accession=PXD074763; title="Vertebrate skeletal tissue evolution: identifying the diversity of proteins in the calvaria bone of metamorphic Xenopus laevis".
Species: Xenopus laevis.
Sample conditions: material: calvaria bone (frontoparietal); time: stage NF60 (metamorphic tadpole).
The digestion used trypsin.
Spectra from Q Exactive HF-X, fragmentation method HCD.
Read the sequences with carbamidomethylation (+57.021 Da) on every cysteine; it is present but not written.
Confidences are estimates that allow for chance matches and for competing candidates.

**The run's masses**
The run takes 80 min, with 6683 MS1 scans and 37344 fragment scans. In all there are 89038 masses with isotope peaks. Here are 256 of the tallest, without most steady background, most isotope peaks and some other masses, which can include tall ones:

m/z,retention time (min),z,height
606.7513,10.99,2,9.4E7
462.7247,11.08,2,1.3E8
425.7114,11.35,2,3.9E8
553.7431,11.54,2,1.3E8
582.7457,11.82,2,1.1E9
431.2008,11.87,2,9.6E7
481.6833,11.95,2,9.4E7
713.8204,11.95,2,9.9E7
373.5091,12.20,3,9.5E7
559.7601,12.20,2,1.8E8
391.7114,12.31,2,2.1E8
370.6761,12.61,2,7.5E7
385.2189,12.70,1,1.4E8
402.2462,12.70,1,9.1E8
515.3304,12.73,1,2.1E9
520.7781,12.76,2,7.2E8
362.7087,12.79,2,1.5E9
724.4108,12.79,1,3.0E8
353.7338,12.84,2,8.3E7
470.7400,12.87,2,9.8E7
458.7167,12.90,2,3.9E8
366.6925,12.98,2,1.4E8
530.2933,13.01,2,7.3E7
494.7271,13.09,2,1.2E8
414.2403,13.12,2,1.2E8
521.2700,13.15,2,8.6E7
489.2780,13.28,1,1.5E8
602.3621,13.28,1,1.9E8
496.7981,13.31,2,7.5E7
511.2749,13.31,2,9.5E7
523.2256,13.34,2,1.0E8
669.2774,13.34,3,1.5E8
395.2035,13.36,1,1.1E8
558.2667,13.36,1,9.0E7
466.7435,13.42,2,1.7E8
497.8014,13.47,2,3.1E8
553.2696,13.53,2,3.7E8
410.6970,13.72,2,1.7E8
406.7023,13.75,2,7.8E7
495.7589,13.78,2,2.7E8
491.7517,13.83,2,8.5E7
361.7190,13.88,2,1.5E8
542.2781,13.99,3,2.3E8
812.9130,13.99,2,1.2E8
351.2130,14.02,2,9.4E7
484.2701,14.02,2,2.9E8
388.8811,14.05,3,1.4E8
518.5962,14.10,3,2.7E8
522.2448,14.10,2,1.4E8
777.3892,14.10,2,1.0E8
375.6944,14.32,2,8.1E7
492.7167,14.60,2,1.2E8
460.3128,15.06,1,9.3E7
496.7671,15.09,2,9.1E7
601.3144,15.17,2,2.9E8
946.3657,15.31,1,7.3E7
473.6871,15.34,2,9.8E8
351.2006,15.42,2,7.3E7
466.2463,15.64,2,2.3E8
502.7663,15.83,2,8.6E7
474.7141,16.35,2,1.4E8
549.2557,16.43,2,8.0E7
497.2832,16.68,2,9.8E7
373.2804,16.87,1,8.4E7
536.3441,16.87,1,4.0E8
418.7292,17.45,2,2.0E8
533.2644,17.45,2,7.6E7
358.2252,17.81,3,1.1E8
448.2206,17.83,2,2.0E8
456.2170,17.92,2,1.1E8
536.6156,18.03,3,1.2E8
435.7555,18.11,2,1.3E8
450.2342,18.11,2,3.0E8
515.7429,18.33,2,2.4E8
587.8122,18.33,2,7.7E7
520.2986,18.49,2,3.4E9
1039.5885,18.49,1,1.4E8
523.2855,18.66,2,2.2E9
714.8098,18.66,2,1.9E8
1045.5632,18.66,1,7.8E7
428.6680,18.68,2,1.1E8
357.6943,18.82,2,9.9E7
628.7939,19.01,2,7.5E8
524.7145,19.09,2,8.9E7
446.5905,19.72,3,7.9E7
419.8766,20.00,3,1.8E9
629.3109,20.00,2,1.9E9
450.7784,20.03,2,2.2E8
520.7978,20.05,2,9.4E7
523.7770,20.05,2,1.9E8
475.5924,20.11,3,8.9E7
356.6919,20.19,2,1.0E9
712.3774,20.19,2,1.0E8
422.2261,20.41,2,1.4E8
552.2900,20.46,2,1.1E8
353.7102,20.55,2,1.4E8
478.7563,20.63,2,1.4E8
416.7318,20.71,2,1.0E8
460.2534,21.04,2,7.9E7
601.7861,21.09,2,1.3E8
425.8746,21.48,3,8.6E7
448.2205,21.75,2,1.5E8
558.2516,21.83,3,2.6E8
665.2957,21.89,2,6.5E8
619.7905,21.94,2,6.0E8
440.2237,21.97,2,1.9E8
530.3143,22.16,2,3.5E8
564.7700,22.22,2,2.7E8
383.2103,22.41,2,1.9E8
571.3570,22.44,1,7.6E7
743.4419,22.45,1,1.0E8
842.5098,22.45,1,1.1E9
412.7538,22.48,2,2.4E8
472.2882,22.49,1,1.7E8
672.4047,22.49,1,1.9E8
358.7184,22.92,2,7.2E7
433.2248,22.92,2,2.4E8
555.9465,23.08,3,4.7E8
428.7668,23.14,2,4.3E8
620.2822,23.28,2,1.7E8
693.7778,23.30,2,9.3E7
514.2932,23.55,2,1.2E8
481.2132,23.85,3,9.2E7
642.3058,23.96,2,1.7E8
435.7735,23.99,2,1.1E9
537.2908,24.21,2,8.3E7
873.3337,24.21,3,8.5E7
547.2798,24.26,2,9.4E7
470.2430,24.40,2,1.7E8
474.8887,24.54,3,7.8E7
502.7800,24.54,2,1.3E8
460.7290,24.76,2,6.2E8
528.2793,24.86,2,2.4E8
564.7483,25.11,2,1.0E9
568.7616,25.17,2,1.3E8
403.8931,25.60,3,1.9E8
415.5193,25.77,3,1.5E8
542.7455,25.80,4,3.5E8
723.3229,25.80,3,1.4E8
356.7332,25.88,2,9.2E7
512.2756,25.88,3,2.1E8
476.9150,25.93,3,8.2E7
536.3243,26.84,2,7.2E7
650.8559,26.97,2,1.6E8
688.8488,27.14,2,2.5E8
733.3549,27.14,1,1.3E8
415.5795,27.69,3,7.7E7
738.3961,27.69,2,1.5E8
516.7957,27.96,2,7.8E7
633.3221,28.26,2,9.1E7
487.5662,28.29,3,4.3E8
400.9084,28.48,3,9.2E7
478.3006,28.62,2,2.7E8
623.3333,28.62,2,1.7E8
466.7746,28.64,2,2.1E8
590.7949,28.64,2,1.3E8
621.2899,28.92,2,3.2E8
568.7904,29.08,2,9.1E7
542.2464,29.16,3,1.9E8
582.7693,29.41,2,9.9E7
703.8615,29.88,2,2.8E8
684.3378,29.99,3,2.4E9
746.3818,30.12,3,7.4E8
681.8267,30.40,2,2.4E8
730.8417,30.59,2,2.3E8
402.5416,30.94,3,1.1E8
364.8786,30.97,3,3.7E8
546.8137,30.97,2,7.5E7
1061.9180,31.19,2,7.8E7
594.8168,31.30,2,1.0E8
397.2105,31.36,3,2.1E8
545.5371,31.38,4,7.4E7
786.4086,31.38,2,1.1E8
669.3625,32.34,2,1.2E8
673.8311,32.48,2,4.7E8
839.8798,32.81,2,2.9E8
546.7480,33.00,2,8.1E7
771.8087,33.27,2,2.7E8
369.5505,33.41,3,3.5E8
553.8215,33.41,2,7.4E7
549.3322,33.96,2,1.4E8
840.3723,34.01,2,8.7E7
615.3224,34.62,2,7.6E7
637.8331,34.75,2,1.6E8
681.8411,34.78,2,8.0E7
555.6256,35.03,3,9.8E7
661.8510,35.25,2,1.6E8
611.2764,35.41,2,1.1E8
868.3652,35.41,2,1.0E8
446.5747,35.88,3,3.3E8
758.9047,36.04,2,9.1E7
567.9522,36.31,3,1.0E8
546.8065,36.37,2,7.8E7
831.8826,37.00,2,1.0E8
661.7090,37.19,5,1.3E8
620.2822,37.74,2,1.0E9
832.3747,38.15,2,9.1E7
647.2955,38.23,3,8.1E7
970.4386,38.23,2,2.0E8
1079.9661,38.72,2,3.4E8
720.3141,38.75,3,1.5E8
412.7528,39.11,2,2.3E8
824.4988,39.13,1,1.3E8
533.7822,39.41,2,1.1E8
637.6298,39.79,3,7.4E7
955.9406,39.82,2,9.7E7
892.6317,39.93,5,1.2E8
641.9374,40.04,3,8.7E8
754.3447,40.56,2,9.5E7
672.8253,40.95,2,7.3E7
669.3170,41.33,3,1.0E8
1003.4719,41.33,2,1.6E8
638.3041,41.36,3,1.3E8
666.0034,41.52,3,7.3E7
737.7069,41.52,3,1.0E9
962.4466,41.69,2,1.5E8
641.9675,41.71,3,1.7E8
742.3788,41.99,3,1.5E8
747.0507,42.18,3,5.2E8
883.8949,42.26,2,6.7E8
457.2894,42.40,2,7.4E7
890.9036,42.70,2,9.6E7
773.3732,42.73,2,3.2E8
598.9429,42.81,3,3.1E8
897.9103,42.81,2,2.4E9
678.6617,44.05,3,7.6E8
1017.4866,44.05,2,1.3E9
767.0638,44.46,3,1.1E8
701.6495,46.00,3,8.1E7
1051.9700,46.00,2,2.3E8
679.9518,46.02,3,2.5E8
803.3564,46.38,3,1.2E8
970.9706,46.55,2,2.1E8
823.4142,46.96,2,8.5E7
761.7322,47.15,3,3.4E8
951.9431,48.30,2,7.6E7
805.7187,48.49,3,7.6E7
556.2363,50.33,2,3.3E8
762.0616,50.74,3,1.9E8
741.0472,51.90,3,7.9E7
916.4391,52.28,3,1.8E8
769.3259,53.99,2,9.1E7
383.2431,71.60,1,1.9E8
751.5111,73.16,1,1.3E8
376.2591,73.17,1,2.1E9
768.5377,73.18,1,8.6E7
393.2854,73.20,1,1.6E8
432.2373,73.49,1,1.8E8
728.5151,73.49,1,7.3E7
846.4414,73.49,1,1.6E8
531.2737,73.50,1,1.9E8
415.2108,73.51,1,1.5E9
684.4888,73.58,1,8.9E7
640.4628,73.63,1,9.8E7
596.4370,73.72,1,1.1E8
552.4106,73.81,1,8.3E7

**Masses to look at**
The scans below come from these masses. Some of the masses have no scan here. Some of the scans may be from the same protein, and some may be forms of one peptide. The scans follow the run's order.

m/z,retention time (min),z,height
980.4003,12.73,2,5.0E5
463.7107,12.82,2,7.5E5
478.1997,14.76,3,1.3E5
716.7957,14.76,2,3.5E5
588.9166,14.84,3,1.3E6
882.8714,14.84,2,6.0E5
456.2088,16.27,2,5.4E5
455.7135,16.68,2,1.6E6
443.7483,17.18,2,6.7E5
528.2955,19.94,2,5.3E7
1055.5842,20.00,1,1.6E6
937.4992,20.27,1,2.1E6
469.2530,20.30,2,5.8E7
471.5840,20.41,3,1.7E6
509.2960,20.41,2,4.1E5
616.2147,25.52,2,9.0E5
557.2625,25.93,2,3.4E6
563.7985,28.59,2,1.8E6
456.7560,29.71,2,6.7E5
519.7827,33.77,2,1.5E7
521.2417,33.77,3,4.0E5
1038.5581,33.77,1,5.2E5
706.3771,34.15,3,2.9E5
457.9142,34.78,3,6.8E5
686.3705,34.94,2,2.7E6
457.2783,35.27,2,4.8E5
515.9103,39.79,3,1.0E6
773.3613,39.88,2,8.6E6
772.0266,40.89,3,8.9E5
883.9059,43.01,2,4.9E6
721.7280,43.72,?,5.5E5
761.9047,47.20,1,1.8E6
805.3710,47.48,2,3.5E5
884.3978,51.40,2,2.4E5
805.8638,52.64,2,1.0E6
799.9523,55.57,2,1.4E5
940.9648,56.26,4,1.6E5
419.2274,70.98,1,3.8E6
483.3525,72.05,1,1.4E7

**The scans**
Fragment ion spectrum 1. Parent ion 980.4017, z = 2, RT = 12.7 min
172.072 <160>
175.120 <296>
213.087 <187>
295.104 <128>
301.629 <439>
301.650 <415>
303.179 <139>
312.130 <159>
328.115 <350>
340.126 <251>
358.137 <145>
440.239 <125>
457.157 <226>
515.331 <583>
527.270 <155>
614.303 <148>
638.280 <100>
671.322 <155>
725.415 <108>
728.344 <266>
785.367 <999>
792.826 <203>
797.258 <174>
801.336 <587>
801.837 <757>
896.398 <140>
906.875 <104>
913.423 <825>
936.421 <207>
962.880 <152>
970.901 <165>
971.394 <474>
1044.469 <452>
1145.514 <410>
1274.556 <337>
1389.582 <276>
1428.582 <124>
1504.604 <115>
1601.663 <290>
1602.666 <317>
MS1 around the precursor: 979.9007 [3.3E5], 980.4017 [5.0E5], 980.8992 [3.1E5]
Possible peptides: {"EGGNPDDETMQGGGSSHQR picked at isotope +1": "99%"}
Fragment assignments: y1 +R 175.120, y2 +Q 303.179, y3 +H 440.239, y4 +S 527.270, y5 +S 614.303, y6 +G 671.322, y7 +G 728.344, y8 +G 785.367, y9 +Q 913.423, y10 +M 1044.469, y11 +T 1145.514, y12 +E 1274.556, y13 +D 1389.582, y14 +D 1504.604, y15 +P 1601.663, y15 2+ 801.336, b4 358.137, y9-NH3 896.398, y15-NH3 2+ 792.826, y18-NH3 2+ 906.875, b4-H2O 340.126, b8-NH3 797.258, p-H2O 2+ 970.901, p-NH3 2+ 971.394, internal GN 172.072, internal PD 213.087, internal SSH 312.130, internal PDD 328.115, internal PDDE 457.157, y15 2+ isotope 801.837, y15 isotope 1602.666

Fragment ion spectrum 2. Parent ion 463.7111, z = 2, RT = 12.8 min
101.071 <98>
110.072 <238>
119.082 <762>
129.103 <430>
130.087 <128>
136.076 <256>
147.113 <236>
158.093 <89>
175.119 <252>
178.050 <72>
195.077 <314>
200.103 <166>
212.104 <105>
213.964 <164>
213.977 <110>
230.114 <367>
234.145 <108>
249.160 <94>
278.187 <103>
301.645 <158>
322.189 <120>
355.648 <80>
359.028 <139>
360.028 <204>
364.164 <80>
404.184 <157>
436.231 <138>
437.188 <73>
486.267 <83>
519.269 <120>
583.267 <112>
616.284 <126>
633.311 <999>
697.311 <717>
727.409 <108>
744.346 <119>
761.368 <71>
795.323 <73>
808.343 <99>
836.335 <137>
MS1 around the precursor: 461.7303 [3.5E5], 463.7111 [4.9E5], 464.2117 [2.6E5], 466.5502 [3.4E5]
Possible peptides: {"TQNM(ox)NFR": "99%"}
Fragment assignments: y1 +R 175.119, y2 +F 322.189, y3 +N 436.231, y4 +M(ox) 583.267, y5 +N 697.311, b2 +TQ 230.114, y1-NH3 158.093, y4-CH4SO 519.269, y5-CH4SO 633.311, y6-CH4SO 761.368, y6-NH3 808.343, b2-H2O 212.104, immonium Q 101.071

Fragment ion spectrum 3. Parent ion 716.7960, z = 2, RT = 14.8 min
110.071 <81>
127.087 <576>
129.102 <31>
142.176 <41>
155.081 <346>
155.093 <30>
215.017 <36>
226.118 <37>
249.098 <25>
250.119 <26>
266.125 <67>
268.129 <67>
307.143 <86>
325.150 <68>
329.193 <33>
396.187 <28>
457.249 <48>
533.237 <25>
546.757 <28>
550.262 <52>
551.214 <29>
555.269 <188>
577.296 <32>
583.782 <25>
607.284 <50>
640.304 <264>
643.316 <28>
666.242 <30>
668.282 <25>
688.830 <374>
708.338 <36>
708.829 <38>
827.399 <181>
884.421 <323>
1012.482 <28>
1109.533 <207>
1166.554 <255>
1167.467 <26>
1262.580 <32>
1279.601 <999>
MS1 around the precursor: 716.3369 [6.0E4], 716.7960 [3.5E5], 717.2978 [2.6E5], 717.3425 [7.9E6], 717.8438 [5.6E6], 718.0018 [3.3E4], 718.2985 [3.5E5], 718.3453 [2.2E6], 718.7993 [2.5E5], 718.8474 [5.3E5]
Possible peptides: {"HQECIVDEDCK": "90%"}
Fragment assignments: y2 +CK 307.143, y4 +ED 551.214, y5 +D 666.242, y9 1167.467, b2 +HQ 266.125, b5 +ECI 668.282, y1-H2O 129.102, b2-NH3 249.098, immonium H 110.071

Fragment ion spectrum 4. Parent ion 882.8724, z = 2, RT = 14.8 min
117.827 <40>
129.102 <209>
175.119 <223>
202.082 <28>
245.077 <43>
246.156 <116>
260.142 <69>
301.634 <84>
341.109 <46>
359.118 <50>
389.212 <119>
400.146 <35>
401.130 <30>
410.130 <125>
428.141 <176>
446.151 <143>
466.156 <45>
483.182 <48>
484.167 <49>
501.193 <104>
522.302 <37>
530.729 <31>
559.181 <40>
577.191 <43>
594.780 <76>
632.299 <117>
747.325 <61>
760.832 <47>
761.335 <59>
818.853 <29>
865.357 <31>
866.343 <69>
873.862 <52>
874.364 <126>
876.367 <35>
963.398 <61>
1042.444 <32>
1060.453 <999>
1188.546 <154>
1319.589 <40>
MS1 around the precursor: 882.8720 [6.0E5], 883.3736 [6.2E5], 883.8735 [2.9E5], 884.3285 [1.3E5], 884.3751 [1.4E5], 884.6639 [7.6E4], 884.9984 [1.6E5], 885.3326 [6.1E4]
Possible peptides: {"EDNSMKPSEDQDVDR": "99%"}
Fragment assignments: y1 +R 175.119, y3 +VD 389.212, y5 +QD 632.299, y6 +D 747.325, y7 +E 876.367, y8 +S 963.398, y9 +P 1060.453, y9 2+ 530.729, y10 +K 1188.546, y10 2+ 594.780, y11 +M 1319.589, y13 2+ +NS 760.832, b2 +ED 245.077, b3 +N 359.118, b4 +S 446.151, b5 +M 577.191, y9-H2O 1042.444, b3-H2O 341.109, b4-H2O 428.141, b5-H2O 559.181, b9-NH3 2+ 501.193, p-H2O 2+ 873.862, p-NH3 2+ 874.364, internal NS 202.082, internal MK 260.142, y13 2+ isotope 761.335

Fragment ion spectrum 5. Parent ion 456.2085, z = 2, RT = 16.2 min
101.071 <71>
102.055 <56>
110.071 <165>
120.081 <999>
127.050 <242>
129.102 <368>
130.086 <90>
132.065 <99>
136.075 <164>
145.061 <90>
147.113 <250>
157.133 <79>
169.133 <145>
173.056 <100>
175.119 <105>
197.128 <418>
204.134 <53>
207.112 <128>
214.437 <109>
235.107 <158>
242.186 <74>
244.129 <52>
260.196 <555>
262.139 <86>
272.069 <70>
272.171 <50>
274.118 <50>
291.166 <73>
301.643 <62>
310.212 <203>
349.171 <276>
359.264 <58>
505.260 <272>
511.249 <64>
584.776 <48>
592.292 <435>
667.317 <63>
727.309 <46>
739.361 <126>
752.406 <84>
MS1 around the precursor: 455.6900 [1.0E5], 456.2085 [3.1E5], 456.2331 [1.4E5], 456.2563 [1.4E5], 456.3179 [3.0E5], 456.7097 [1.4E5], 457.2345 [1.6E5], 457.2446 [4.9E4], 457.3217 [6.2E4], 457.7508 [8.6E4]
Possible peptides: {"GDFSGVSDK": "99%"}
Fragment assignments: y1 +K 147.113, y2 +D 262.139, y3 +S 349.171, y5 +GV 505.260, y6 +S 592.292, y7 +F 739.361, b2 +GD 173.056, y1-H2O 129.102, y1-NH3 130.086, y2-H2O 244.129, a2 145.061, internal FS-CO 207.112, internal FS 235.107, immonium F 120.081

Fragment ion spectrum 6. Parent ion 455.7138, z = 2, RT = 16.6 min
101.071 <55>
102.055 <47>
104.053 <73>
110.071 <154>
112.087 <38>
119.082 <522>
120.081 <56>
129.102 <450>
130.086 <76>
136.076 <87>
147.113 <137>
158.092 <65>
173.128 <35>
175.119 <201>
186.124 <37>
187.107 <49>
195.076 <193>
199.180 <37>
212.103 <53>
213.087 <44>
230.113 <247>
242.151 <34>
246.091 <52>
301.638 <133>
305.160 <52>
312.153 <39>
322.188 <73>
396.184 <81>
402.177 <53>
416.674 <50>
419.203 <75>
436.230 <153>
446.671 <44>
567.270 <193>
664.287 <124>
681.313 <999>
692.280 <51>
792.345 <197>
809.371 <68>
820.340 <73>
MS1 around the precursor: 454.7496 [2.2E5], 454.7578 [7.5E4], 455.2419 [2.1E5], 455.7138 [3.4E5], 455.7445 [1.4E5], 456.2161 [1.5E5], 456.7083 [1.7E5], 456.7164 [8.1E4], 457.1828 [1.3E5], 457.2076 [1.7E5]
Relative to scan 2, the neutral mass is about 15.99 Da lighter. The peaks in common include scan 2's b2, y1, y2 and y3. Shifted by that mass: that scan's y4 to 567.270, y5 to 681.313.
Possible peptides: {"TQNMNFR": "99%"}
Fragment assignments: y1 +R 175.119, y2 +F 322.188, y3 +N 436.230, y4 +M 567.270, y5 +N 681.313, y6 +Q 809.371, b2 +TQ 230.113, y1-NH3 158.092, y2-NH3 305.160, y3-NH3 419.203, y5-NH3 664.287, y6-NH3 792.345, b2-H2O 212.103, b2-NH3 213.087, internal NM 246.091, immonium Q 101.071, immonium M 104.053, immonium R-NH3 112.087, immonium F 120.081

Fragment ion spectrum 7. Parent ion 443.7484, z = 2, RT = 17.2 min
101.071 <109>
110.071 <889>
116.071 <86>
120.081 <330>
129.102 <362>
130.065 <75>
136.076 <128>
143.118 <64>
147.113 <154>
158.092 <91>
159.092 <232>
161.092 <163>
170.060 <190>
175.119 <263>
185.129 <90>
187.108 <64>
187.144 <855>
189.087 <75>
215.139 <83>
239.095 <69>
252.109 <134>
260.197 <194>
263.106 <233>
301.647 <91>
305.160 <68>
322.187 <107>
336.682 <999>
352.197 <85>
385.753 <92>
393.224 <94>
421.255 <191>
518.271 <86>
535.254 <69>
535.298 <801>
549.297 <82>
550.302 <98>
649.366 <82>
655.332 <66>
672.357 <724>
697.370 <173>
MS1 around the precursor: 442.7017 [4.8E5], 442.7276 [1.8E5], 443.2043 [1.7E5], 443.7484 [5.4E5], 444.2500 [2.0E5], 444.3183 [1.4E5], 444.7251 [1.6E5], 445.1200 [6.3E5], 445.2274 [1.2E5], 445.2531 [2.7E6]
Possible peptides: {"TLHNVFR": "99%"}
Fragment assignments: y1 +R 175.119, y2 +F 322.187, y3 +V 421.255, y4 +N 535.298, y5 +H 672.357, y5 2+ 336.682, y6 2+ +L 393.224, b2 +TL 215.139, b3 +H 352.197, y1-NH3 158.092, y2-NH3 305.160, y4-NH3 518.271, y5-NH3 655.332, a2 187.144, internal HN 252.109, immonium H 110.071, immonium F 120.081

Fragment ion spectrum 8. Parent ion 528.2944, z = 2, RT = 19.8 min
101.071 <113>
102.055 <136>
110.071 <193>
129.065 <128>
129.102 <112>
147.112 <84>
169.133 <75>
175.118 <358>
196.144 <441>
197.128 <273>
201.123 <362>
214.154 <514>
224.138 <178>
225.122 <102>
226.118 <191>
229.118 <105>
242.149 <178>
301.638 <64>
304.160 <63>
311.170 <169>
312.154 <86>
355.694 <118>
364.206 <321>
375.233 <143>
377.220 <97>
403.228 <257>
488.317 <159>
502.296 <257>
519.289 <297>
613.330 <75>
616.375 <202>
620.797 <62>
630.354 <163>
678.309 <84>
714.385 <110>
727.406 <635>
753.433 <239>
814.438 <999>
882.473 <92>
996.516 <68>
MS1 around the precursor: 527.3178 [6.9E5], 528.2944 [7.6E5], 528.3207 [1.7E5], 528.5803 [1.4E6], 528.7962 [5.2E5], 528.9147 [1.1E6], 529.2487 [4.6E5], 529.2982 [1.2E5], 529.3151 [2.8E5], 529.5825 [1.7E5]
Possible peptides: {"QISPQVVER": "99%"}
Fragment assignments: y1 +R 175.118, y2 +E 304.160, y3 +V 403.228, y4 +V 502.296, y5 +Q 630.354, y6 +P 727.406, y6 2+ 364.206, y7 +S 814.438, b2 +QI 242.149, y5-NH3 613.330, y6-NH3 2+ 355.694, b2-H2O 224.138, b2-NH3 225.122, b3-H2O 311.170, b3-NH3 312.154, a1 101.071, a2 214.154, p-H2O 2+ 519.289, internal IS 201.123, internal PQ 226.118, internal VE 229.118, immonium E 102.055

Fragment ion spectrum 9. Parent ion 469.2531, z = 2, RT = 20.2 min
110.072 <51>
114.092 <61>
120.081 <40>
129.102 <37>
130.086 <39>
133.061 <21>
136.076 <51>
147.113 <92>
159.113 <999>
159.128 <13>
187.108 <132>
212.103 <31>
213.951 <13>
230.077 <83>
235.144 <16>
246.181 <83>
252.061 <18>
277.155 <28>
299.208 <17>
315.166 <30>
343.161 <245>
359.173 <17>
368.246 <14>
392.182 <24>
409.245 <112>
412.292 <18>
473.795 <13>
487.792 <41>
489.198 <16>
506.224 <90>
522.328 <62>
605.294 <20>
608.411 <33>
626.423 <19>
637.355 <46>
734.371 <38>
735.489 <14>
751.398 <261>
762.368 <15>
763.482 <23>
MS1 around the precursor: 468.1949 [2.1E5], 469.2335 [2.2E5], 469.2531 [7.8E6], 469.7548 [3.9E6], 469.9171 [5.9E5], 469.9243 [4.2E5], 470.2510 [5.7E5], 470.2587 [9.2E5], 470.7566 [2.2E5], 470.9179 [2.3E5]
Possible peptides: {"SVNDIYVK": "99%"}
Fragment assignments: y1 +K 147.113, y2 +V 246.181, y3 +Y 409.245, y4 +I 522.328, y5 +D 637.355, y6 +N 751.398, b2 +SV 187.108, y1-H2O 129.102, y1-NH3 130.086, y6-NH3 734.371, a2 159.113, internal ND 230.077, internal IY 277.155, internal NDI 343.161, internal DIY 392.182, internal NDIY 506.224, immonium Y 136.076

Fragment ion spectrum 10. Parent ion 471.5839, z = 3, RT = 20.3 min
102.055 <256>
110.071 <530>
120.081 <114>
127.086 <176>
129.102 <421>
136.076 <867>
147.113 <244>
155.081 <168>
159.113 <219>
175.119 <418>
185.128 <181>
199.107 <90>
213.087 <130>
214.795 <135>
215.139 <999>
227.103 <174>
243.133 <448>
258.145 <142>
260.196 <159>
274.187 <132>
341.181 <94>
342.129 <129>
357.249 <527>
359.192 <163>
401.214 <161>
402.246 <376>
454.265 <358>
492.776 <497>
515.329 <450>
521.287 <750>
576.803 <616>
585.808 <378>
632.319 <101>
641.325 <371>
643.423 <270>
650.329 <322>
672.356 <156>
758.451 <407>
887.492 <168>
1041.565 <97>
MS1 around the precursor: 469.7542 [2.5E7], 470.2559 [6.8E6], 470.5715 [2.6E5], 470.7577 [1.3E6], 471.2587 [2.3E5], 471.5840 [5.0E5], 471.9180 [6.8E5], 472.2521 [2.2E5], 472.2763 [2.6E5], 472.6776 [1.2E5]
Possible peptides: unidentified

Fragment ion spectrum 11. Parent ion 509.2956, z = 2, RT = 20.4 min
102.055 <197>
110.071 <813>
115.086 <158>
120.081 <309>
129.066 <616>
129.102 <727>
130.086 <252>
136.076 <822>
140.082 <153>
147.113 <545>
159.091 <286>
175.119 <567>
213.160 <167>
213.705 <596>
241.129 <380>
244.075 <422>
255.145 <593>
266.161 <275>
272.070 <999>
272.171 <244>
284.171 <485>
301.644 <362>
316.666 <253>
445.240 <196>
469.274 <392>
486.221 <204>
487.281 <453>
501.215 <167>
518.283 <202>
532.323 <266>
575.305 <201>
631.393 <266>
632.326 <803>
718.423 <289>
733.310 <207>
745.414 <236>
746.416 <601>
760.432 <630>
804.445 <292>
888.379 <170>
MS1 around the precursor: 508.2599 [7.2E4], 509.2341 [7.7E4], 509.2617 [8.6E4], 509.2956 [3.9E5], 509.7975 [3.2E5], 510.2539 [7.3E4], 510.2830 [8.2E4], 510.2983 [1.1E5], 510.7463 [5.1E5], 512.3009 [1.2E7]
Possible peptides: {"TREVFLPR": "90%"}
Fragment assignments: y1 +R 175.119, y2 +P 272.171, y4 +FL 532.323, y5 +V 631.393, y6 +E 760.432, b6 746.416, y2-NH3 255.145, b2-NH3 241.129, a6 718.423, immonium E 102.055, immonium F 120.081

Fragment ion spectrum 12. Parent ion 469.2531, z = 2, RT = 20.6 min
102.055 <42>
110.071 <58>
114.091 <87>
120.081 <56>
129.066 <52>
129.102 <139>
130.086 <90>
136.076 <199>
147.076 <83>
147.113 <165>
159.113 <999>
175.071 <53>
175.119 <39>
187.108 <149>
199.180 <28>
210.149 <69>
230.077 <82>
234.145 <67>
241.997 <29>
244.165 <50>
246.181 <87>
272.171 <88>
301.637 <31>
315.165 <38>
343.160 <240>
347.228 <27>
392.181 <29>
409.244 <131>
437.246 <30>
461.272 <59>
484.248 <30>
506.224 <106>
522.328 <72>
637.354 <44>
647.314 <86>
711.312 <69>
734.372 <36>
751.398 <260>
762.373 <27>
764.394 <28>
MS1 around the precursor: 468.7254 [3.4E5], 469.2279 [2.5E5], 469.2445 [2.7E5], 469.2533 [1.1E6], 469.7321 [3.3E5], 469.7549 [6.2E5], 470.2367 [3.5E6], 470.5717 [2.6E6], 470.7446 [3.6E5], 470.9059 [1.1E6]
The same precursor as scan 9 and at about the same time. Shared peaks include that scan's b2, y1, y2, y3, y4, y5 and y6.
Possible peptides: {"SVNDIYVK": "99%"}
Fragment assignments: y1 +K 147.113, y2 +V 246.181, y3 +Y 409.244, y4 +I 522.328, y5 +D 637.354, y6 +N 751.398, b2 +SV 187.108, y1-H2O 129.102, y1-NH3 130.086, y6-NH3 734.372, a2 159.113, internal ND 230.077, internal NDI 343.160, internal DIY 392.181, internal NDIY 506.224, immonium Y 136.076

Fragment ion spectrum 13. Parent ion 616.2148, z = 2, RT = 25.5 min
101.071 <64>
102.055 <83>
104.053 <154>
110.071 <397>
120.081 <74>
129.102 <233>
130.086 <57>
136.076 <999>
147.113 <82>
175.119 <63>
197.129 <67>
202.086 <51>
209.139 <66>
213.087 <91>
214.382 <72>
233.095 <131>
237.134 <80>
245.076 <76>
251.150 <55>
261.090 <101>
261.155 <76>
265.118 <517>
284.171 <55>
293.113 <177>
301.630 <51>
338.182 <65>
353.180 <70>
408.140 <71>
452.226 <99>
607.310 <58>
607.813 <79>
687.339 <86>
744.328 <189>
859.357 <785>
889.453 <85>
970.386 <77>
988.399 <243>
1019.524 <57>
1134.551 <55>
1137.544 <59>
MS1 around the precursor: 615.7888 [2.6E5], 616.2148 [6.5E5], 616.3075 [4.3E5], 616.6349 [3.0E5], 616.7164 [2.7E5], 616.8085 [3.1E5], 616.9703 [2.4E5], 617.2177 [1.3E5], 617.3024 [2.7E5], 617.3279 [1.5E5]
Possible peptides: none found

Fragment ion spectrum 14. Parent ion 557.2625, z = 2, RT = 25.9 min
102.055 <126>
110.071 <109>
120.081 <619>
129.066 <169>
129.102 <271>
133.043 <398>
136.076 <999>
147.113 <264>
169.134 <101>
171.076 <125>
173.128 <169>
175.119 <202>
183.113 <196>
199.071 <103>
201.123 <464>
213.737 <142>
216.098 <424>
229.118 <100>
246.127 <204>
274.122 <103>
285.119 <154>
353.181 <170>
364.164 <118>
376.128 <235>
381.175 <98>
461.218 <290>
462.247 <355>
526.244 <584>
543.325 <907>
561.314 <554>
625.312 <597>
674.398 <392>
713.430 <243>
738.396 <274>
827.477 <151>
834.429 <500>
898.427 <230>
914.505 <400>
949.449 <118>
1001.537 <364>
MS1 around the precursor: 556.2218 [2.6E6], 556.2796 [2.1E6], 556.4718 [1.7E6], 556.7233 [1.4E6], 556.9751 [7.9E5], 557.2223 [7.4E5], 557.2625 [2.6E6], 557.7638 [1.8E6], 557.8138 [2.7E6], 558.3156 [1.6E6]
Possible peptides: {"TNCLVFM(ox)GR": "99%"}
Fragment assignments: y1 +R 175.119, y4 +FM(ox)G 526.244, y5 +V 625.312, y6 +L 738.396, y7 +C 898.427, b2 +TN 216.098, b3 +C 376.128, y4-CH4SO 462.247, y5-CH4SO 561.314, y6-CH4SO 674.398, y7-CH4SO 834.429, b2-NH3 199.071, immonium F 120.081, immonium C(cam) 133.043
Probable co-eluting peptide: ISSNGLPTGIR (2+, m/z 557.81): b2 201.123, y5 543.325, y7 713.430, y8 827.477, y9 914.505, y10 1001.537

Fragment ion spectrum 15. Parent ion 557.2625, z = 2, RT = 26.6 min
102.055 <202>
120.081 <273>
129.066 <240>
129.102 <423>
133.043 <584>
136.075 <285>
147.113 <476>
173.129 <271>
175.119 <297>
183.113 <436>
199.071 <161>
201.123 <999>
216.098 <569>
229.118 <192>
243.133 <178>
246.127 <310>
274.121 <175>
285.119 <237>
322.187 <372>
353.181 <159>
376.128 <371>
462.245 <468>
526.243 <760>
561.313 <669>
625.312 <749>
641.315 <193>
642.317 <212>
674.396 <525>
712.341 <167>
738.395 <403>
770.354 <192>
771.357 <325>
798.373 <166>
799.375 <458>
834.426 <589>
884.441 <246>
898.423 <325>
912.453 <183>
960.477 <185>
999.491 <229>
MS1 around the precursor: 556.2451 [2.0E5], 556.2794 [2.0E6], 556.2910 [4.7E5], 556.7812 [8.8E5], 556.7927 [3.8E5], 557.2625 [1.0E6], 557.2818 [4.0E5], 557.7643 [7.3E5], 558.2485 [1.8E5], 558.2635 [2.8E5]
Same precursor as scan 14. The peaks in common include scan 14's b2, b3, y1, y4, y5, y6 and y7.
Possible peptides: {"TNCLVFM(ox)GR": "99%"}
Fragment assignments: y1 +R 175.119, y4 +FM(ox)G 526.243, y5 +V 625.312, y6 +L 738.395, y7 +C 898.423, b2 +TN 216.098, b3 +C 376.128, y4-CH4SO 462.245, y5-CH4SO 561.313, y6-CH4SO 674.396, y7-CH4SO 834.426, b2-NH3 199.071, immonium F 120.081, immonium C(cam) 133.043

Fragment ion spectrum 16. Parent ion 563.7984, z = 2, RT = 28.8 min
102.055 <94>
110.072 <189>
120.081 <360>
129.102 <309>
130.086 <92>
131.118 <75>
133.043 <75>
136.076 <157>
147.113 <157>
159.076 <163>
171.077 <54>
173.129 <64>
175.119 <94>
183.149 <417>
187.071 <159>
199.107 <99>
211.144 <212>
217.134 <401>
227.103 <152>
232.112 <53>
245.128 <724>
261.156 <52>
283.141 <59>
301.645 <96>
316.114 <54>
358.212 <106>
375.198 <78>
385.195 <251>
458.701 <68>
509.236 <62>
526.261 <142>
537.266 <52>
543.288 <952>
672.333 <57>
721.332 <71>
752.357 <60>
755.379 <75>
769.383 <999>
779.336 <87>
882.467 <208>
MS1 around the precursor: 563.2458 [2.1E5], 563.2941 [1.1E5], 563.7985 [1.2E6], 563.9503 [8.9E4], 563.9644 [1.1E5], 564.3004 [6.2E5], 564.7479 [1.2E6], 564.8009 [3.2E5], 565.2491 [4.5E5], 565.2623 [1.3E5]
Possible peptides: {"FPLPEPANNK": "99%"}
Fragment assignments: y1 +K 147.113, y2 +N 261.156, y3 +N 375.198, y5 +PA 543.288, y6 +E 672.333, y7 +P 769.383, y7 2+ 385.195, y8 +L 882.467, b2 +FP 245.128, b3 +L 358.212, y1-H2O 129.102, y1-NH3 130.086, y5-NH3 526.261, y7-NH3 752.357, a2 217.134, internal PL-CO 183.149, internal PE-CO 199.107, internal PL 211.144, internal PE 227.103, internal PAN 283.141, internal PEPAN 509.236, immonium E 102.055, immonium F 120.081

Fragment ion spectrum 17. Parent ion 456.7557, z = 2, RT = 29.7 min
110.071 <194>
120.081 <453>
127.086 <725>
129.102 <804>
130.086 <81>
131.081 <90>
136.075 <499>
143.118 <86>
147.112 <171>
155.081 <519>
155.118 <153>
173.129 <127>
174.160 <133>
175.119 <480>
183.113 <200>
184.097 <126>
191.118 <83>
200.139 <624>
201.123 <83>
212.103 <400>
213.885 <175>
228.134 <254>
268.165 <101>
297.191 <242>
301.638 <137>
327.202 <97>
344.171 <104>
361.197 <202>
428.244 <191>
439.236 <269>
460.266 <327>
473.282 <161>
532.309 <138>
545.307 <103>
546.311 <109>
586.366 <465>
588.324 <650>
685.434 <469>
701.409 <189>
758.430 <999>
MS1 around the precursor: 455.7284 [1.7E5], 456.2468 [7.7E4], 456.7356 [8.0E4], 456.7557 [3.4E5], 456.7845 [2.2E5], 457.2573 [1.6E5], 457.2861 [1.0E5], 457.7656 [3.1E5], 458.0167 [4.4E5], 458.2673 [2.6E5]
Possible peptides: {"GPGLQVWR": "99%"}
Fragment assignments: y1 +R 175.119, y2 +W 361.197, y3 +V 460.266, y4 +Q 588.324, y5 +L 701.409, y6 +G 758.430, y7 2+ +P 428.244, b2 +GP 155.081, b3 +G 212.103, y2-NH3 344.171, a2 127.086, internal QV-CO 200.139, internal QV 228.134, internal PGL 268.165

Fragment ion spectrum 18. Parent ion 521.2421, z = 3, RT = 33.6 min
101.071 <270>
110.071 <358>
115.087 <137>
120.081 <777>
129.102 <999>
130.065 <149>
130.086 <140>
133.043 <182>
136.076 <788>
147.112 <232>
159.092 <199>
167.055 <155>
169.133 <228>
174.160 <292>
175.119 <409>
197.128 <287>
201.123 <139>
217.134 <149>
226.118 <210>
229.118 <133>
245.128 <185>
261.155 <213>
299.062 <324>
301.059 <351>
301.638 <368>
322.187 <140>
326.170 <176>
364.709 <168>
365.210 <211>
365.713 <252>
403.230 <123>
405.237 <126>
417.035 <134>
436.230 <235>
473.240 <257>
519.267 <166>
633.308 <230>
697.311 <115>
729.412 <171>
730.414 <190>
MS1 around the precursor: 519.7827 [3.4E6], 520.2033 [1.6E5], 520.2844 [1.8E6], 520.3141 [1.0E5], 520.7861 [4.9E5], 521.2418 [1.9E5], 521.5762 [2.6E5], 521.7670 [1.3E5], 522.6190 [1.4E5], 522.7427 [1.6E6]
Against scan 2, this peptide measures about 635.30 Da heavier. Shared peaks include that scan's y1, y2, y3 and y5.
Possible peptides: {"FPVEYTQNM(ox)NFR": "99%"}
Fragment assignments: y1 +R 175.119, y2 +F 322.187, y3 +N 436.230, y5 +NM(ox) 697.311, b2 +FP 245.128, b4 +VE 473.240, y4-CH4SO 519.267, y5-CH4SO 633.308, a2 217.134, internal PVE 326.170, immonium Q 101.071, immonium F 120.081, immonium Y 136.076

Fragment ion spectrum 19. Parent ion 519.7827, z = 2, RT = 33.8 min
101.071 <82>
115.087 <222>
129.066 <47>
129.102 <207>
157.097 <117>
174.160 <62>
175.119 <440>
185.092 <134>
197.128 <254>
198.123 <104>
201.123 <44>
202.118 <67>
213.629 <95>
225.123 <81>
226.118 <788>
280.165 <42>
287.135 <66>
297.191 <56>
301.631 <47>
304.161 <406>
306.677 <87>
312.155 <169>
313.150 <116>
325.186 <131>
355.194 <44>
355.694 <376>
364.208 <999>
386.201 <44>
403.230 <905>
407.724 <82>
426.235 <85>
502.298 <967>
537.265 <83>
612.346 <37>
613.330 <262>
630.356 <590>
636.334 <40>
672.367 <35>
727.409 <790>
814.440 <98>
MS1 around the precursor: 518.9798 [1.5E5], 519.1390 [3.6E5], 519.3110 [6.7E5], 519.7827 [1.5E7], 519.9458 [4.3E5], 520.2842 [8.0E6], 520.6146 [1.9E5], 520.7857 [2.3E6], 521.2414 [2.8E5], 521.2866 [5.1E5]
Compared with scan 8, the neutral mass is about 17.02 Da lighter. Recurring here: that scan's y1, y2, y3, y4, y5, y6, y6 2+ and y7. Moved by the same mass: scan 8's b2 to 225.123.
Possible peptides: {"(pyro)-QISPQVVER": "99%"}
Fragment assignments: y1 +R 175.119, y2 +E 304.161, y3 +V 403.230, y4 +V 502.298, y5 +Q 630.356, y6 +P 727.409, y6 2+ 364.208, y7 +S 814.440, y7 2+ 407.724, b2 +(pyro)-QI 225.123, b3 +S 312.155, b5 +PQ 537.265, b6 +V 636.334, y2-NH3 287.135, y3-NH3 386.201, y5-H2O 612.346, y5-NH3 613.330, y5-H2O 2+ 306.677, y6-NH3 2+ 355.694, a2 197.128, internal SP-CO 157.097, internal SP 185.092, internal PQ-CO 198.123, internal IS 201.123, internal PQ 226.118, internal SPQ 313.150, internal PQV 325.186, internal ISPQ 426.235, immonium Q 101.071

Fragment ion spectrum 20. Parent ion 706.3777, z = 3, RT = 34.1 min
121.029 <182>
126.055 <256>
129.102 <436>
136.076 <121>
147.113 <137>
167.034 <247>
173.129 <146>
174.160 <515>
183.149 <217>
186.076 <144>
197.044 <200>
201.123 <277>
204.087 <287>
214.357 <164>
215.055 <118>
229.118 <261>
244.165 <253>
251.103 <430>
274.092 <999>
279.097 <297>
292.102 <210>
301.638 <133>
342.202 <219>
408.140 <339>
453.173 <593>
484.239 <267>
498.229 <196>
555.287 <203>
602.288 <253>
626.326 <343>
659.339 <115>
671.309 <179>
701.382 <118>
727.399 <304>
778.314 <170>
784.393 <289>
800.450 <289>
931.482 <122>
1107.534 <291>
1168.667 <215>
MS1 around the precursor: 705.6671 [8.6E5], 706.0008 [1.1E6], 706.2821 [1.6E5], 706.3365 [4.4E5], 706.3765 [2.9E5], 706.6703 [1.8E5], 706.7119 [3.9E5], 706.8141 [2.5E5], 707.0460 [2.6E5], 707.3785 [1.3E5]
Possible peptides: {"SLSKPSTVPISQECLETLK": "90%"}
Fragment assignments: y1 +K 147.113, y9 1107.534, y11 2+ +PI 659.339, b2 +SL 201.123, b7 701.382, b8 +V 800.450, y1-H2O 129.102, a2 173.129

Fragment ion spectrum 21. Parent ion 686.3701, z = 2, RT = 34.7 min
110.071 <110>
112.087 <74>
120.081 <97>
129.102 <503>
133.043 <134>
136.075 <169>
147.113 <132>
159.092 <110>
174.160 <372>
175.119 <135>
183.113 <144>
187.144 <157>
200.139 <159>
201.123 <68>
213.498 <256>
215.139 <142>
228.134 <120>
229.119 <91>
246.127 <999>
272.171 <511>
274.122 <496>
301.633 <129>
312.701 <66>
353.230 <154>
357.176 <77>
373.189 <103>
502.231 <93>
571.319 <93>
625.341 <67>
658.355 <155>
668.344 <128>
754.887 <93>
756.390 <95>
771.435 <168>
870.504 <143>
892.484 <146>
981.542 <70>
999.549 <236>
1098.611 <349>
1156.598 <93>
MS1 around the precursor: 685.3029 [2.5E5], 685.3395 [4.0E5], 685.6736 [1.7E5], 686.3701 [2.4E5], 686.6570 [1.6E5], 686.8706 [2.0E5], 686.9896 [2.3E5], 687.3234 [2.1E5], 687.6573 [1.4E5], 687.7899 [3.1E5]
Possible peptides: {"CIVEVISHSLSK": "99%"}
Fragment assignments: y1 +K 147.113, y5 571.319, y6 +S 658.355, y7 +I 771.435, y8 +V 870.504, y9 +E 999.549, y10 +V 1098.611, b2 +CI 274.122, b3 +V 373.189, b4 +E 502.231, y1-H2O 129.102, y9-H2O 981.542, a1 133.043, a2 246.127, internal IS-H2O 183.113, internal IS 201.123, internal VE 229.119, immonium H 110.071

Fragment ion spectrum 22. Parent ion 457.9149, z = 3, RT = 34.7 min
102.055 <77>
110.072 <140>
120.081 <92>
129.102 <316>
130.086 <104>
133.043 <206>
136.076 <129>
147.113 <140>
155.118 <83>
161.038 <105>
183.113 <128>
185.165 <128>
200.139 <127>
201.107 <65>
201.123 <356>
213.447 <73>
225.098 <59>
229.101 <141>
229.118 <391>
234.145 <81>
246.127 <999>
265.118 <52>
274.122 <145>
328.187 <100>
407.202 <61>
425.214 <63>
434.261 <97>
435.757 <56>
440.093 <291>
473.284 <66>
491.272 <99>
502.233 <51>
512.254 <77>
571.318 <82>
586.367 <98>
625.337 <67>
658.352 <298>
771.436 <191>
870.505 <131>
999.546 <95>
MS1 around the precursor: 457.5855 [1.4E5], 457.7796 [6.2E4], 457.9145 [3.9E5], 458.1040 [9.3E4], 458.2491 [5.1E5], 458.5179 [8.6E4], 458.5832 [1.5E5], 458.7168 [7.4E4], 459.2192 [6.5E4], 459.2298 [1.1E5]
Same neutral mass as scan 21, at another charge and at about the same time. Shared peaks include scan 21's b2, b4, y1, y5, y6, y7, y8 and y9.
Possible peptides: {"CIVEVISHSLSK": "99%"}
Fragment assignments: y1 +K 147.113, y2 +S 234.145, y4 +SL 434.261, y5 +H 571.318, y6 +S 658.352, y7 +I 771.436, y8 +V 870.505, y8 2+ 435.757, y9 +E 999.546, b2 +CI 274.122, b4 +VE 502.233, y1-H2O 129.102, y1-NH3 130.086, y9-H2O 2+ 491.272, a1 133.043, a2 246.127, internal IS-H2O 183.113, internal IS 201.123, internal SH 225.098, internal VE 229.118, internal VEV 328.187, internal ISHS 425.214, immonium E 102.055, immonium H 110.072

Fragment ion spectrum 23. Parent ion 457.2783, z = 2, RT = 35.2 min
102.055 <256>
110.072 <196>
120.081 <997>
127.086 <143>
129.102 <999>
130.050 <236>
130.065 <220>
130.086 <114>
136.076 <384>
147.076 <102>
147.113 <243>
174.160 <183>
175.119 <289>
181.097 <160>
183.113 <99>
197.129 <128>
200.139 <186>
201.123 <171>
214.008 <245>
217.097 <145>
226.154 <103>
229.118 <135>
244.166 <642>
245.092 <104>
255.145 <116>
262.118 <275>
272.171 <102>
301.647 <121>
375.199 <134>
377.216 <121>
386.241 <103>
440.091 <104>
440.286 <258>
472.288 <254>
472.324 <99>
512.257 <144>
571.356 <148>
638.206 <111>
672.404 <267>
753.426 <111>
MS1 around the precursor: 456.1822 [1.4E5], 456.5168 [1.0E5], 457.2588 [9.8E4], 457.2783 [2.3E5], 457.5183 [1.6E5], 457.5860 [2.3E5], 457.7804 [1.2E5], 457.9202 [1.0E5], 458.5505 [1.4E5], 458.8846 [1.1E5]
Possible peptides: {"FNLVPVPK": "99%"}
Fragment assignments: y1 +K 147.113, y2 +P 244.166, y4 +PV 440.286, b2 +FN 262.118, b3 +L 375.199, y1-H2O 129.102, y1-NH3 130.086, y2-H2O 226.154, b2-NH3 245.092, immonium F 120.081

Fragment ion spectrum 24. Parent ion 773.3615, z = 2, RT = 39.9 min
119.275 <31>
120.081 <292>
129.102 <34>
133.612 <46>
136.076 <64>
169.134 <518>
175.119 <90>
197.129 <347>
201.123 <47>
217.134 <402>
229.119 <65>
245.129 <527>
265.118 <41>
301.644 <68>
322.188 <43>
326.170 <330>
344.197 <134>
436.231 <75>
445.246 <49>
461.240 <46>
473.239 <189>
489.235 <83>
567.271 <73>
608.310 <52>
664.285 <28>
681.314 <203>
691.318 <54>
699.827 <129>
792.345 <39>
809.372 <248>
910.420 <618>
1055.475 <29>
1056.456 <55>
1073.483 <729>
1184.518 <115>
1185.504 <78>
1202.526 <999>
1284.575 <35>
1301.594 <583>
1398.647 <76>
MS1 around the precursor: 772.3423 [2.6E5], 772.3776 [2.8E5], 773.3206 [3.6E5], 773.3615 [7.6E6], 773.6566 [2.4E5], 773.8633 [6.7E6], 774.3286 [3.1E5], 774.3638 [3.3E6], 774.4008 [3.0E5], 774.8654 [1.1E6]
Compared with scan 18, the neutral mass is about 16.00 Da lighter. Recurring here: that scan's b2, b4, y1, y2 and y3. Moved by the same mass: that scan's y5 to 681.314.
Possible peptides: {"FPVEYTQNMNFR": "99%"}
Fragment assignments: y1 +R 175.119, y2 +F 322.188, y3 +N 436.231, y4 +M 567.271, y5 +N 681.314, y6 +Q 809.372, y7 +T 910.420, y8 +Y 1073.483, y9 +E 1202.526, y10 +V 1301.594, y11 +P 1398.647, y11 2+ 699.827, b2 +FP 245.129, b3 +V 344.197, b4 +E 473.239, y5-NH3 664.285, y6-NH3 792.345, y8-H2O 1055.475, y8-NH3 1056.456, y9-H2O 1184.518, y9-NH3 1185.504, y10-NH3 1284.575, y11-NH3 2+ 691.318, a2 217.134, a4 445.246, internal PV-CO 169.134, internal PV 197.129, internal VE-CO 201.123, internal VE 229.119, internal YT 265.118, internal PVE 326.170, internal PVEY 489.235, immonium F 120.081, immonium Y 136.076

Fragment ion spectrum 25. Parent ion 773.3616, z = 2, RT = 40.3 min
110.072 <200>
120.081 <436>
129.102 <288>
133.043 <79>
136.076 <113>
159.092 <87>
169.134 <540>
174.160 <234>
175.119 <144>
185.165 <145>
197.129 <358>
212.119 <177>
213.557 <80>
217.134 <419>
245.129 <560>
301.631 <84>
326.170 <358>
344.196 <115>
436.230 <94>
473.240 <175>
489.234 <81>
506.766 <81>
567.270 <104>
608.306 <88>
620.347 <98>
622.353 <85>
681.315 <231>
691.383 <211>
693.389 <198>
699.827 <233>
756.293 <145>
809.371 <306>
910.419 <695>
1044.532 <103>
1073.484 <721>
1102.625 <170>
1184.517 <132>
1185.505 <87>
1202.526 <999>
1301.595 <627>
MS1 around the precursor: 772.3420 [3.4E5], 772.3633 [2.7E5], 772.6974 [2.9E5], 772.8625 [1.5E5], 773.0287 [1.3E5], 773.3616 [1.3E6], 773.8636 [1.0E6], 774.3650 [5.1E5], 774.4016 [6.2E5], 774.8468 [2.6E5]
Same precursor as scan 24 and at about the same time. The peaks in common include scan 24's y4, y5, y6, y7, y8, y9, y10 and y11 2+.
Possible peptides: {"FPVEYTQNMNFR": "99%"}
Fragment assignments: y1 +R 175.119, y3 +NF 436.230, y4 +M 567.270, y5 +N 681.315, y6 +Q 809.371, y7 +T 910.419, y8 +Y 1073.484, y9 +E 1202.526, y10 +V 1301.595, y11 2+ +P 699.827, b2 +FP 245.129, b3 +V 344.196, b4 +E 473.240, y9-H2O 1184.517, y9-NH3 1185.505, a2 217.134, internal PV-CO 169.134, internal PV 197.129, internal PVE 326.170, internal PVEY 489.234, immonium F 120.081, immonium Y 136.076

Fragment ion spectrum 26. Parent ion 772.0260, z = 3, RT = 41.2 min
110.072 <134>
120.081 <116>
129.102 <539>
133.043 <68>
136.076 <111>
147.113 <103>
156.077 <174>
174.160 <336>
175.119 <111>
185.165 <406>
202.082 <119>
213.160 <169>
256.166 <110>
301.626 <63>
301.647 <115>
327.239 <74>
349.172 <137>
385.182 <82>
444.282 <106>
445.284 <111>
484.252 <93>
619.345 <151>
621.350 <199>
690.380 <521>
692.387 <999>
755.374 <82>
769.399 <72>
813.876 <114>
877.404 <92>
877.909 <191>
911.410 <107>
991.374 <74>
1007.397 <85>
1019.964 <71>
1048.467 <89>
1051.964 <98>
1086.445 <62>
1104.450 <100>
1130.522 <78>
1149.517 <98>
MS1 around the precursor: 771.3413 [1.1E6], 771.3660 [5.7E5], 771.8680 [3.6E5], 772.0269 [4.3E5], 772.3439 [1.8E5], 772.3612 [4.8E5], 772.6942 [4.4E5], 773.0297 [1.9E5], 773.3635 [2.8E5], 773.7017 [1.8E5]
Possible peptides: {"VLSNM(ox)GATDLFTHGDFSGVSDK": "90%"}
Fragment assignments: y1 +K 147.113, y3 +SD 349.172, y9 911.410, y10 +H 1048.467, y11 +T 1149.517, y17 2+ 877.404, b2 +VL 213.160, y1-H2O 129.102, a2 185.165, immonium H 110.072, immonium F 120.081, y17 2+ isotope 877.909

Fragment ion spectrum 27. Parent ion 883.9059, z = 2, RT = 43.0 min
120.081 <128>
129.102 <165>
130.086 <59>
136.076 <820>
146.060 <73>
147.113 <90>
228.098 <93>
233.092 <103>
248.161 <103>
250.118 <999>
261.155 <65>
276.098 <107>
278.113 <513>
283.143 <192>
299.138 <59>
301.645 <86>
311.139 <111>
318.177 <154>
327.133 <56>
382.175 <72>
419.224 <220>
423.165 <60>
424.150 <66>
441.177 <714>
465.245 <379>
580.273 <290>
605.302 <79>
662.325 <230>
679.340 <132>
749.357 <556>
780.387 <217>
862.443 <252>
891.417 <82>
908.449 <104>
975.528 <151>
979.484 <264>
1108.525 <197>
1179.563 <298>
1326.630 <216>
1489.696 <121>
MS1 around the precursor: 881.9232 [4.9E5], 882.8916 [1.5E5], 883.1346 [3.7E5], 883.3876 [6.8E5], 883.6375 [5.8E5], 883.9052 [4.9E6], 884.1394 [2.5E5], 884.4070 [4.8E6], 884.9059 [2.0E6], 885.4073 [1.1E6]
Possible peptides: {"NYYFAEAQTVDFGNK": "99%"}
Fragment assignments: y1 +K 147.113, y2 +N 261.155, y3 +G 318.177, y4 +F 465.245, y5 +D 580.273, y6 +V 679.340, y7 +T 780.387, y8 +Q 908.449, y9 +A 979.484, y10 +E 1108.525, y11 +A 1179.563, y12 +F 1326.630, y13 +Y 1489.696, b2 +NY 278.113, b3 +Y 441.177, y1-H2O 129.102, y1-NH3 130.086, y8-NH3 891.417, b3-H2O 423.165, b3-NH3 424.150, a2 250.118, internal YF-CO 283.143, internal YY-CO 299.138, internal YF 311.139, internal YY 327.133, internal YFA 382.175, immonium F 120.081, immonium Y 136.076

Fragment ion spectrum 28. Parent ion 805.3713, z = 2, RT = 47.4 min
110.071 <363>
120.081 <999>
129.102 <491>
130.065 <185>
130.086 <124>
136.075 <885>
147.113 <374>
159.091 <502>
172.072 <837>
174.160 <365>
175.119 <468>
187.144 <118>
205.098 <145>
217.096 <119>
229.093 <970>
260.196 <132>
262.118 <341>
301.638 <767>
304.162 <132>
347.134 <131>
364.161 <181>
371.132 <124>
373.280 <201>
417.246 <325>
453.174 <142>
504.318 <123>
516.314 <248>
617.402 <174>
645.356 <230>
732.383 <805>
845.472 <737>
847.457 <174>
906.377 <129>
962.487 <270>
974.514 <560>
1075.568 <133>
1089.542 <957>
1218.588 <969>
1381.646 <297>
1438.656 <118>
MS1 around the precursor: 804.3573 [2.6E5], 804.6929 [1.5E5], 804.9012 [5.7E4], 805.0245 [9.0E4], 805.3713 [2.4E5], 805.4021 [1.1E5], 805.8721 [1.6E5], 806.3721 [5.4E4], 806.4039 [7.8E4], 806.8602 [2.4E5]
Possible peptides: {"NGGYEDELSEVLER": "99%"}
Fragment assignments: y1 +R 175.119, y2 +E 304.162, y3 +L 417.246, y4 +V 516.314, y5 +E 645.356, y6 +S 732.383, y7 +L 845.472, y8 +E 974.514, y9 +D 1089.542, y10 +E 1218.588, y11 +Y 1381.646, y12 +G 1438.656, b2 +NG 172.072, b3 +G 229.093, immonium Y 136.075

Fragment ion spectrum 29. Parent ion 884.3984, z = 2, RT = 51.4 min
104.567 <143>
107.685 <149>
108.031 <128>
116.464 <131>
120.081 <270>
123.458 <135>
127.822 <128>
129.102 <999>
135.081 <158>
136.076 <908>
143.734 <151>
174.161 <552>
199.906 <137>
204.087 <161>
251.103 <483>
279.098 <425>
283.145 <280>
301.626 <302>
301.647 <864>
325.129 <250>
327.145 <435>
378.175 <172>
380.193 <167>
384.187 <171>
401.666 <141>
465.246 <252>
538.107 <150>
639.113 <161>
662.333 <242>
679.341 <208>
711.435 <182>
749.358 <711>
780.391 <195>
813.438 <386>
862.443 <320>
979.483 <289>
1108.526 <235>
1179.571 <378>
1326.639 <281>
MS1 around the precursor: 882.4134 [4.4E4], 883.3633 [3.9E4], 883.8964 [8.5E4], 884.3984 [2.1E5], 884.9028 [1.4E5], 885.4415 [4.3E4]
Relative to scan 27, this peptide measures about 0.99 Da heavier. Recurring here: scan 27's y4, y6, y7, y9, y10, y11 and y12. Moved by the same mass: that scan's b2 to 279.098.
Possible peptides: {"N(deam)YYFAEAQTVDFGNK": "90%"}
Fragment assignments: y4 465.246, y6 +VD 679.341, y7 +T 780.391, y9 +AQ 979.483, y10 +E 1108.526, y11 +A 1179.571, y12 +F 1326.639, b2 +N(deam)Y 279.098, y1-H2O 129.102, a2 251.103, immonium F 120.081, immonium Y 136.076

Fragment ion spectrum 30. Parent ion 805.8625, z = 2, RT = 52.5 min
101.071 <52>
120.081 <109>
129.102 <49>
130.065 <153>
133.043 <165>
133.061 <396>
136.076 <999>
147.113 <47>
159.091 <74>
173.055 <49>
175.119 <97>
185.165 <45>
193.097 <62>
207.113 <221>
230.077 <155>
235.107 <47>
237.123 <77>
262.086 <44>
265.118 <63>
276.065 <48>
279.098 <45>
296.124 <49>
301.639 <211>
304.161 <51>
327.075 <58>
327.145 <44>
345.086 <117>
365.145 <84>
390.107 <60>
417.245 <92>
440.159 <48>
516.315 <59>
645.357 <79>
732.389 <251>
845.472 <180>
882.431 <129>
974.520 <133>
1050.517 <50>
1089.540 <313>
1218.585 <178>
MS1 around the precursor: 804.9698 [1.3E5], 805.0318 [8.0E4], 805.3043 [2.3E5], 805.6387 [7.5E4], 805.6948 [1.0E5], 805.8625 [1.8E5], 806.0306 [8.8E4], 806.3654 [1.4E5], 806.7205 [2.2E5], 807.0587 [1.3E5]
Against scan 28, this peptide measures about 0.98 Da heavier. Recurring here: scan 28's y3, y4, y5, y6, y7, y8, y9 and y10. Moved by the same mass: that scan's b2 to 173.055, b3 to 230.077.
Possible peptides: {"N(deam)GGYEDELSEVLER": "98%"}
Fragment assignments: y1 +R 175.119, y2 +E 304.161, y3 +L 417.245, y4 +V 516.315, y5 +E 645.357, y6 +S 732.389, y7 +L 845.472, y8 +E 974.520, y9 +D 1089.540, y10 +E 1218.585, b2 +N(deam)G 173.055, b3 +G 230.077, immonium Y 136.076

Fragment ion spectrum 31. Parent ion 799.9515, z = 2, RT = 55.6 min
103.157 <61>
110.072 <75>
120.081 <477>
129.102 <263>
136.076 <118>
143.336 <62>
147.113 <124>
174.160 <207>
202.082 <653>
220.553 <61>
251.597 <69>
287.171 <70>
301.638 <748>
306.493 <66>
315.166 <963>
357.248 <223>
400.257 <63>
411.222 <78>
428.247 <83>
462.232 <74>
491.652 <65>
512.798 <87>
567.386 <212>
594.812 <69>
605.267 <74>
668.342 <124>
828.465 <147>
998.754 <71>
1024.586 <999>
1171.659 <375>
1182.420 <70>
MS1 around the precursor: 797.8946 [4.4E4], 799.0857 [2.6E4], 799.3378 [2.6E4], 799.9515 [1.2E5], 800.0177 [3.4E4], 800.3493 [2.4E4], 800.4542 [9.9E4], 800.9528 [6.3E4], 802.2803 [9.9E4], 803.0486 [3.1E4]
Possible peptides: {"SNLLFPVCTPLPLK": "99%"}
Fragment assignments: y1 +K 147.113, y3 +PL 357.248, y5 +PL 567.386, y7 +CT 828.465, y9 +PV 1024.586, y9 2+ 512.798, y10 +F 1171.659, b2 +SN 202.082, b3 +L 315.166, b4 +L 428.247, y1-H2O 129.102, b4-NH3 411.222, a3 287.171, a4 400.257, internal PVCTPL 668.342, immonium F 120.081

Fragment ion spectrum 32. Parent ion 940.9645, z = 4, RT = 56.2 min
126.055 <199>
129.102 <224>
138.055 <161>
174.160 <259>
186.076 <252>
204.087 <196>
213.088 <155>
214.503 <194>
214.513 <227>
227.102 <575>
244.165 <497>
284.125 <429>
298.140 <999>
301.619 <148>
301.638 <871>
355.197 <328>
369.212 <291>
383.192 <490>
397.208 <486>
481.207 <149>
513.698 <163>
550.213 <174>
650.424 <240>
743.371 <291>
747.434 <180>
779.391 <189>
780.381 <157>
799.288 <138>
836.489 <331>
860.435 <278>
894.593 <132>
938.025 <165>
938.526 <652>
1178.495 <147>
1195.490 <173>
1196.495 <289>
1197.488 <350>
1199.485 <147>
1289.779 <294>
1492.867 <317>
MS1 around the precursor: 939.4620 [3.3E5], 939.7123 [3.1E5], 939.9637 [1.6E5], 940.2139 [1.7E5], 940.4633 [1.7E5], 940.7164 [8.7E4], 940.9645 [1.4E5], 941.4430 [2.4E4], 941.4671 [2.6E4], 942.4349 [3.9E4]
Possible peptides: not identified

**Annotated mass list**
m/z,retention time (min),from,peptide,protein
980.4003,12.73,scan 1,EGGNPDDETMQGGGSSHQR picked at isotope +1,Chromogranin-A (A0A974C257)
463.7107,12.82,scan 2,TQNM(ox)NFR,Serpin domain-containing protein (A0A974I4Y9)
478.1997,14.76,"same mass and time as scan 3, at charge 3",HQECIVDEDCK,Dickkopf-related protein 3 (A0A1L8GIG9)
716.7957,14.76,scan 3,HQECIVDEDCK,Dickkopf-related protein 3 (A0A1L8GIG9)
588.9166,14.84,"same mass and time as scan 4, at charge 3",EDNSMKPSEDQDVDR,Chromogranin-A (A0A974C257)
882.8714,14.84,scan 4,EDNSMKPSEDQDVDR,Chromogranin-A (A0A974C257)
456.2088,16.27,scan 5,GDFSGVSDK,Serpin domain-containing protein (A0A974I4Y9)
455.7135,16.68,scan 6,TQNMNFR,Serpin domain-containing protein (A0A974I4Y9)
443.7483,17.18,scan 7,TLHNVFR,Serpin domain-containing protein (A0A974I4Y9)
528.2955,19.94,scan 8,QISPQVVER,Serpin domain-containing protein (A0A974I4Y9)
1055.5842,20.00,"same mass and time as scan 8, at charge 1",QISPQVVER,Serpin domain-containing protein (A0A974I4Y9)
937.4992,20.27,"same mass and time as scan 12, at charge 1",SVNDIYVK,Serpin domain-containing protein (A0A974I4Y9)
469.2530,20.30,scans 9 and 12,SVNDIYVK,Serpin domain-containing protein (A0A974I4Y9)
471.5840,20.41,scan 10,no label,-
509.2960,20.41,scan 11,TREVFLPR,Serpin domain-containing protein (A0A974I4Y9)
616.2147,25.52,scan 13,no label,-
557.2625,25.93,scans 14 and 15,TNCLVFM(ox)GR,Serpin domain-containing protein (A0A974I4Y9)
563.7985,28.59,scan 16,FPLPEPANNK,Chromogranin-A (A0A974C257)
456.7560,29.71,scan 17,GPGLQVWR,gsn.S
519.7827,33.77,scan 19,(pyro)-QISPQVVER,Serpin domain-containing protein (A0A974I4Y9)
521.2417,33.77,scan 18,FPVEYTQNM(ox)NFR,Serpin domain-containing protein (A0A974I4Y9)
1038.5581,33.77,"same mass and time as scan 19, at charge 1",(pyro)-QISPQVVER,Serpin domain-containing protein (A0A974I4Y9)
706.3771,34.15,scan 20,SLSKPSTVPISQECLETLK,Chromogranin-A (A0A974C257)
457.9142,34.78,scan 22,CIVEVISHSLSK,Chromogranin-A (A0A974C257)
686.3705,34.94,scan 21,CIVEVISHSLSK,Chromogranin-A (A0A974C257)
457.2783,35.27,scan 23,FNLVPVPK,gsn.S
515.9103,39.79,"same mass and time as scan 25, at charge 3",FPVEYTQNMNFR,Serpin domain-containing protein (A0A974I4Y9)
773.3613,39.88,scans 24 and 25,FPVEYTQNMNFR,Serpin domain-containing protein (A0A974I4Y9)
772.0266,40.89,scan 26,VLSNM(ox)GATDLFTHGDFSGVSDK,Serpin domain-containing protein (A0A974I4Y9)
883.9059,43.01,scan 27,NYYFAEAQTVDFGNK,Serpin domain-containing protein (A0A974I4Y9)
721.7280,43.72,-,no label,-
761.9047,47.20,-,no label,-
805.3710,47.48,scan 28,NGGYEDELSEVLER,Chromogranin-A (A0A974C257)
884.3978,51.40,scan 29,N(deam)YYFAEAQTVDFGNK,Serpin domain-containing protein (A0A974I4Y9)
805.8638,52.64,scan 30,N(deam)GGYEDELSEVLER,Chromogranin-A (A0A974C257)
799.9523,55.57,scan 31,SNLLFPVCTPLPLK,Dickkopf-related protein 3 (A0A1L8GIG9)
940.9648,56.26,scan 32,no label,-
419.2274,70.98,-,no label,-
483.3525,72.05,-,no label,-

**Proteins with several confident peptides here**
- Scans 1, 4, 16, 20, 21, 22, 28 and 30: 6 peptides of Chromogranin-A (XELAEV_18041309mg, A0A974C257). These scans cover residues 19-28, 35-61, 97-110, 263-277 and 289-307 of its 438 residues.
- Scans 2, 5, 6, 7, 8, 9, 11, 12, 14, 15, 18, 19, 24, 25, 26, 27 and 29: 10 peptides of Serpin domain-containing protein (XELAEV_18007679mg, A0A974I4Y9). These scans cover residues 183-189, 206-213, 228-242, 289-300, 358-366, 375-382, 394-415 and 469-477 of its 484 residues.
- Scans 3 and 31: 2 peptides of Dickkopf-related protein 3 (LOC108713736, A0A1L8GIG9). These scans cover residues 146-156 and 223-236 of its 407 residues.
- Scans 17 and 23: 2 peptides of Gelsolin (gsn.S, A0A8J0TN99). These scans cover residues 30-37 and 41-48 of its 751 residues.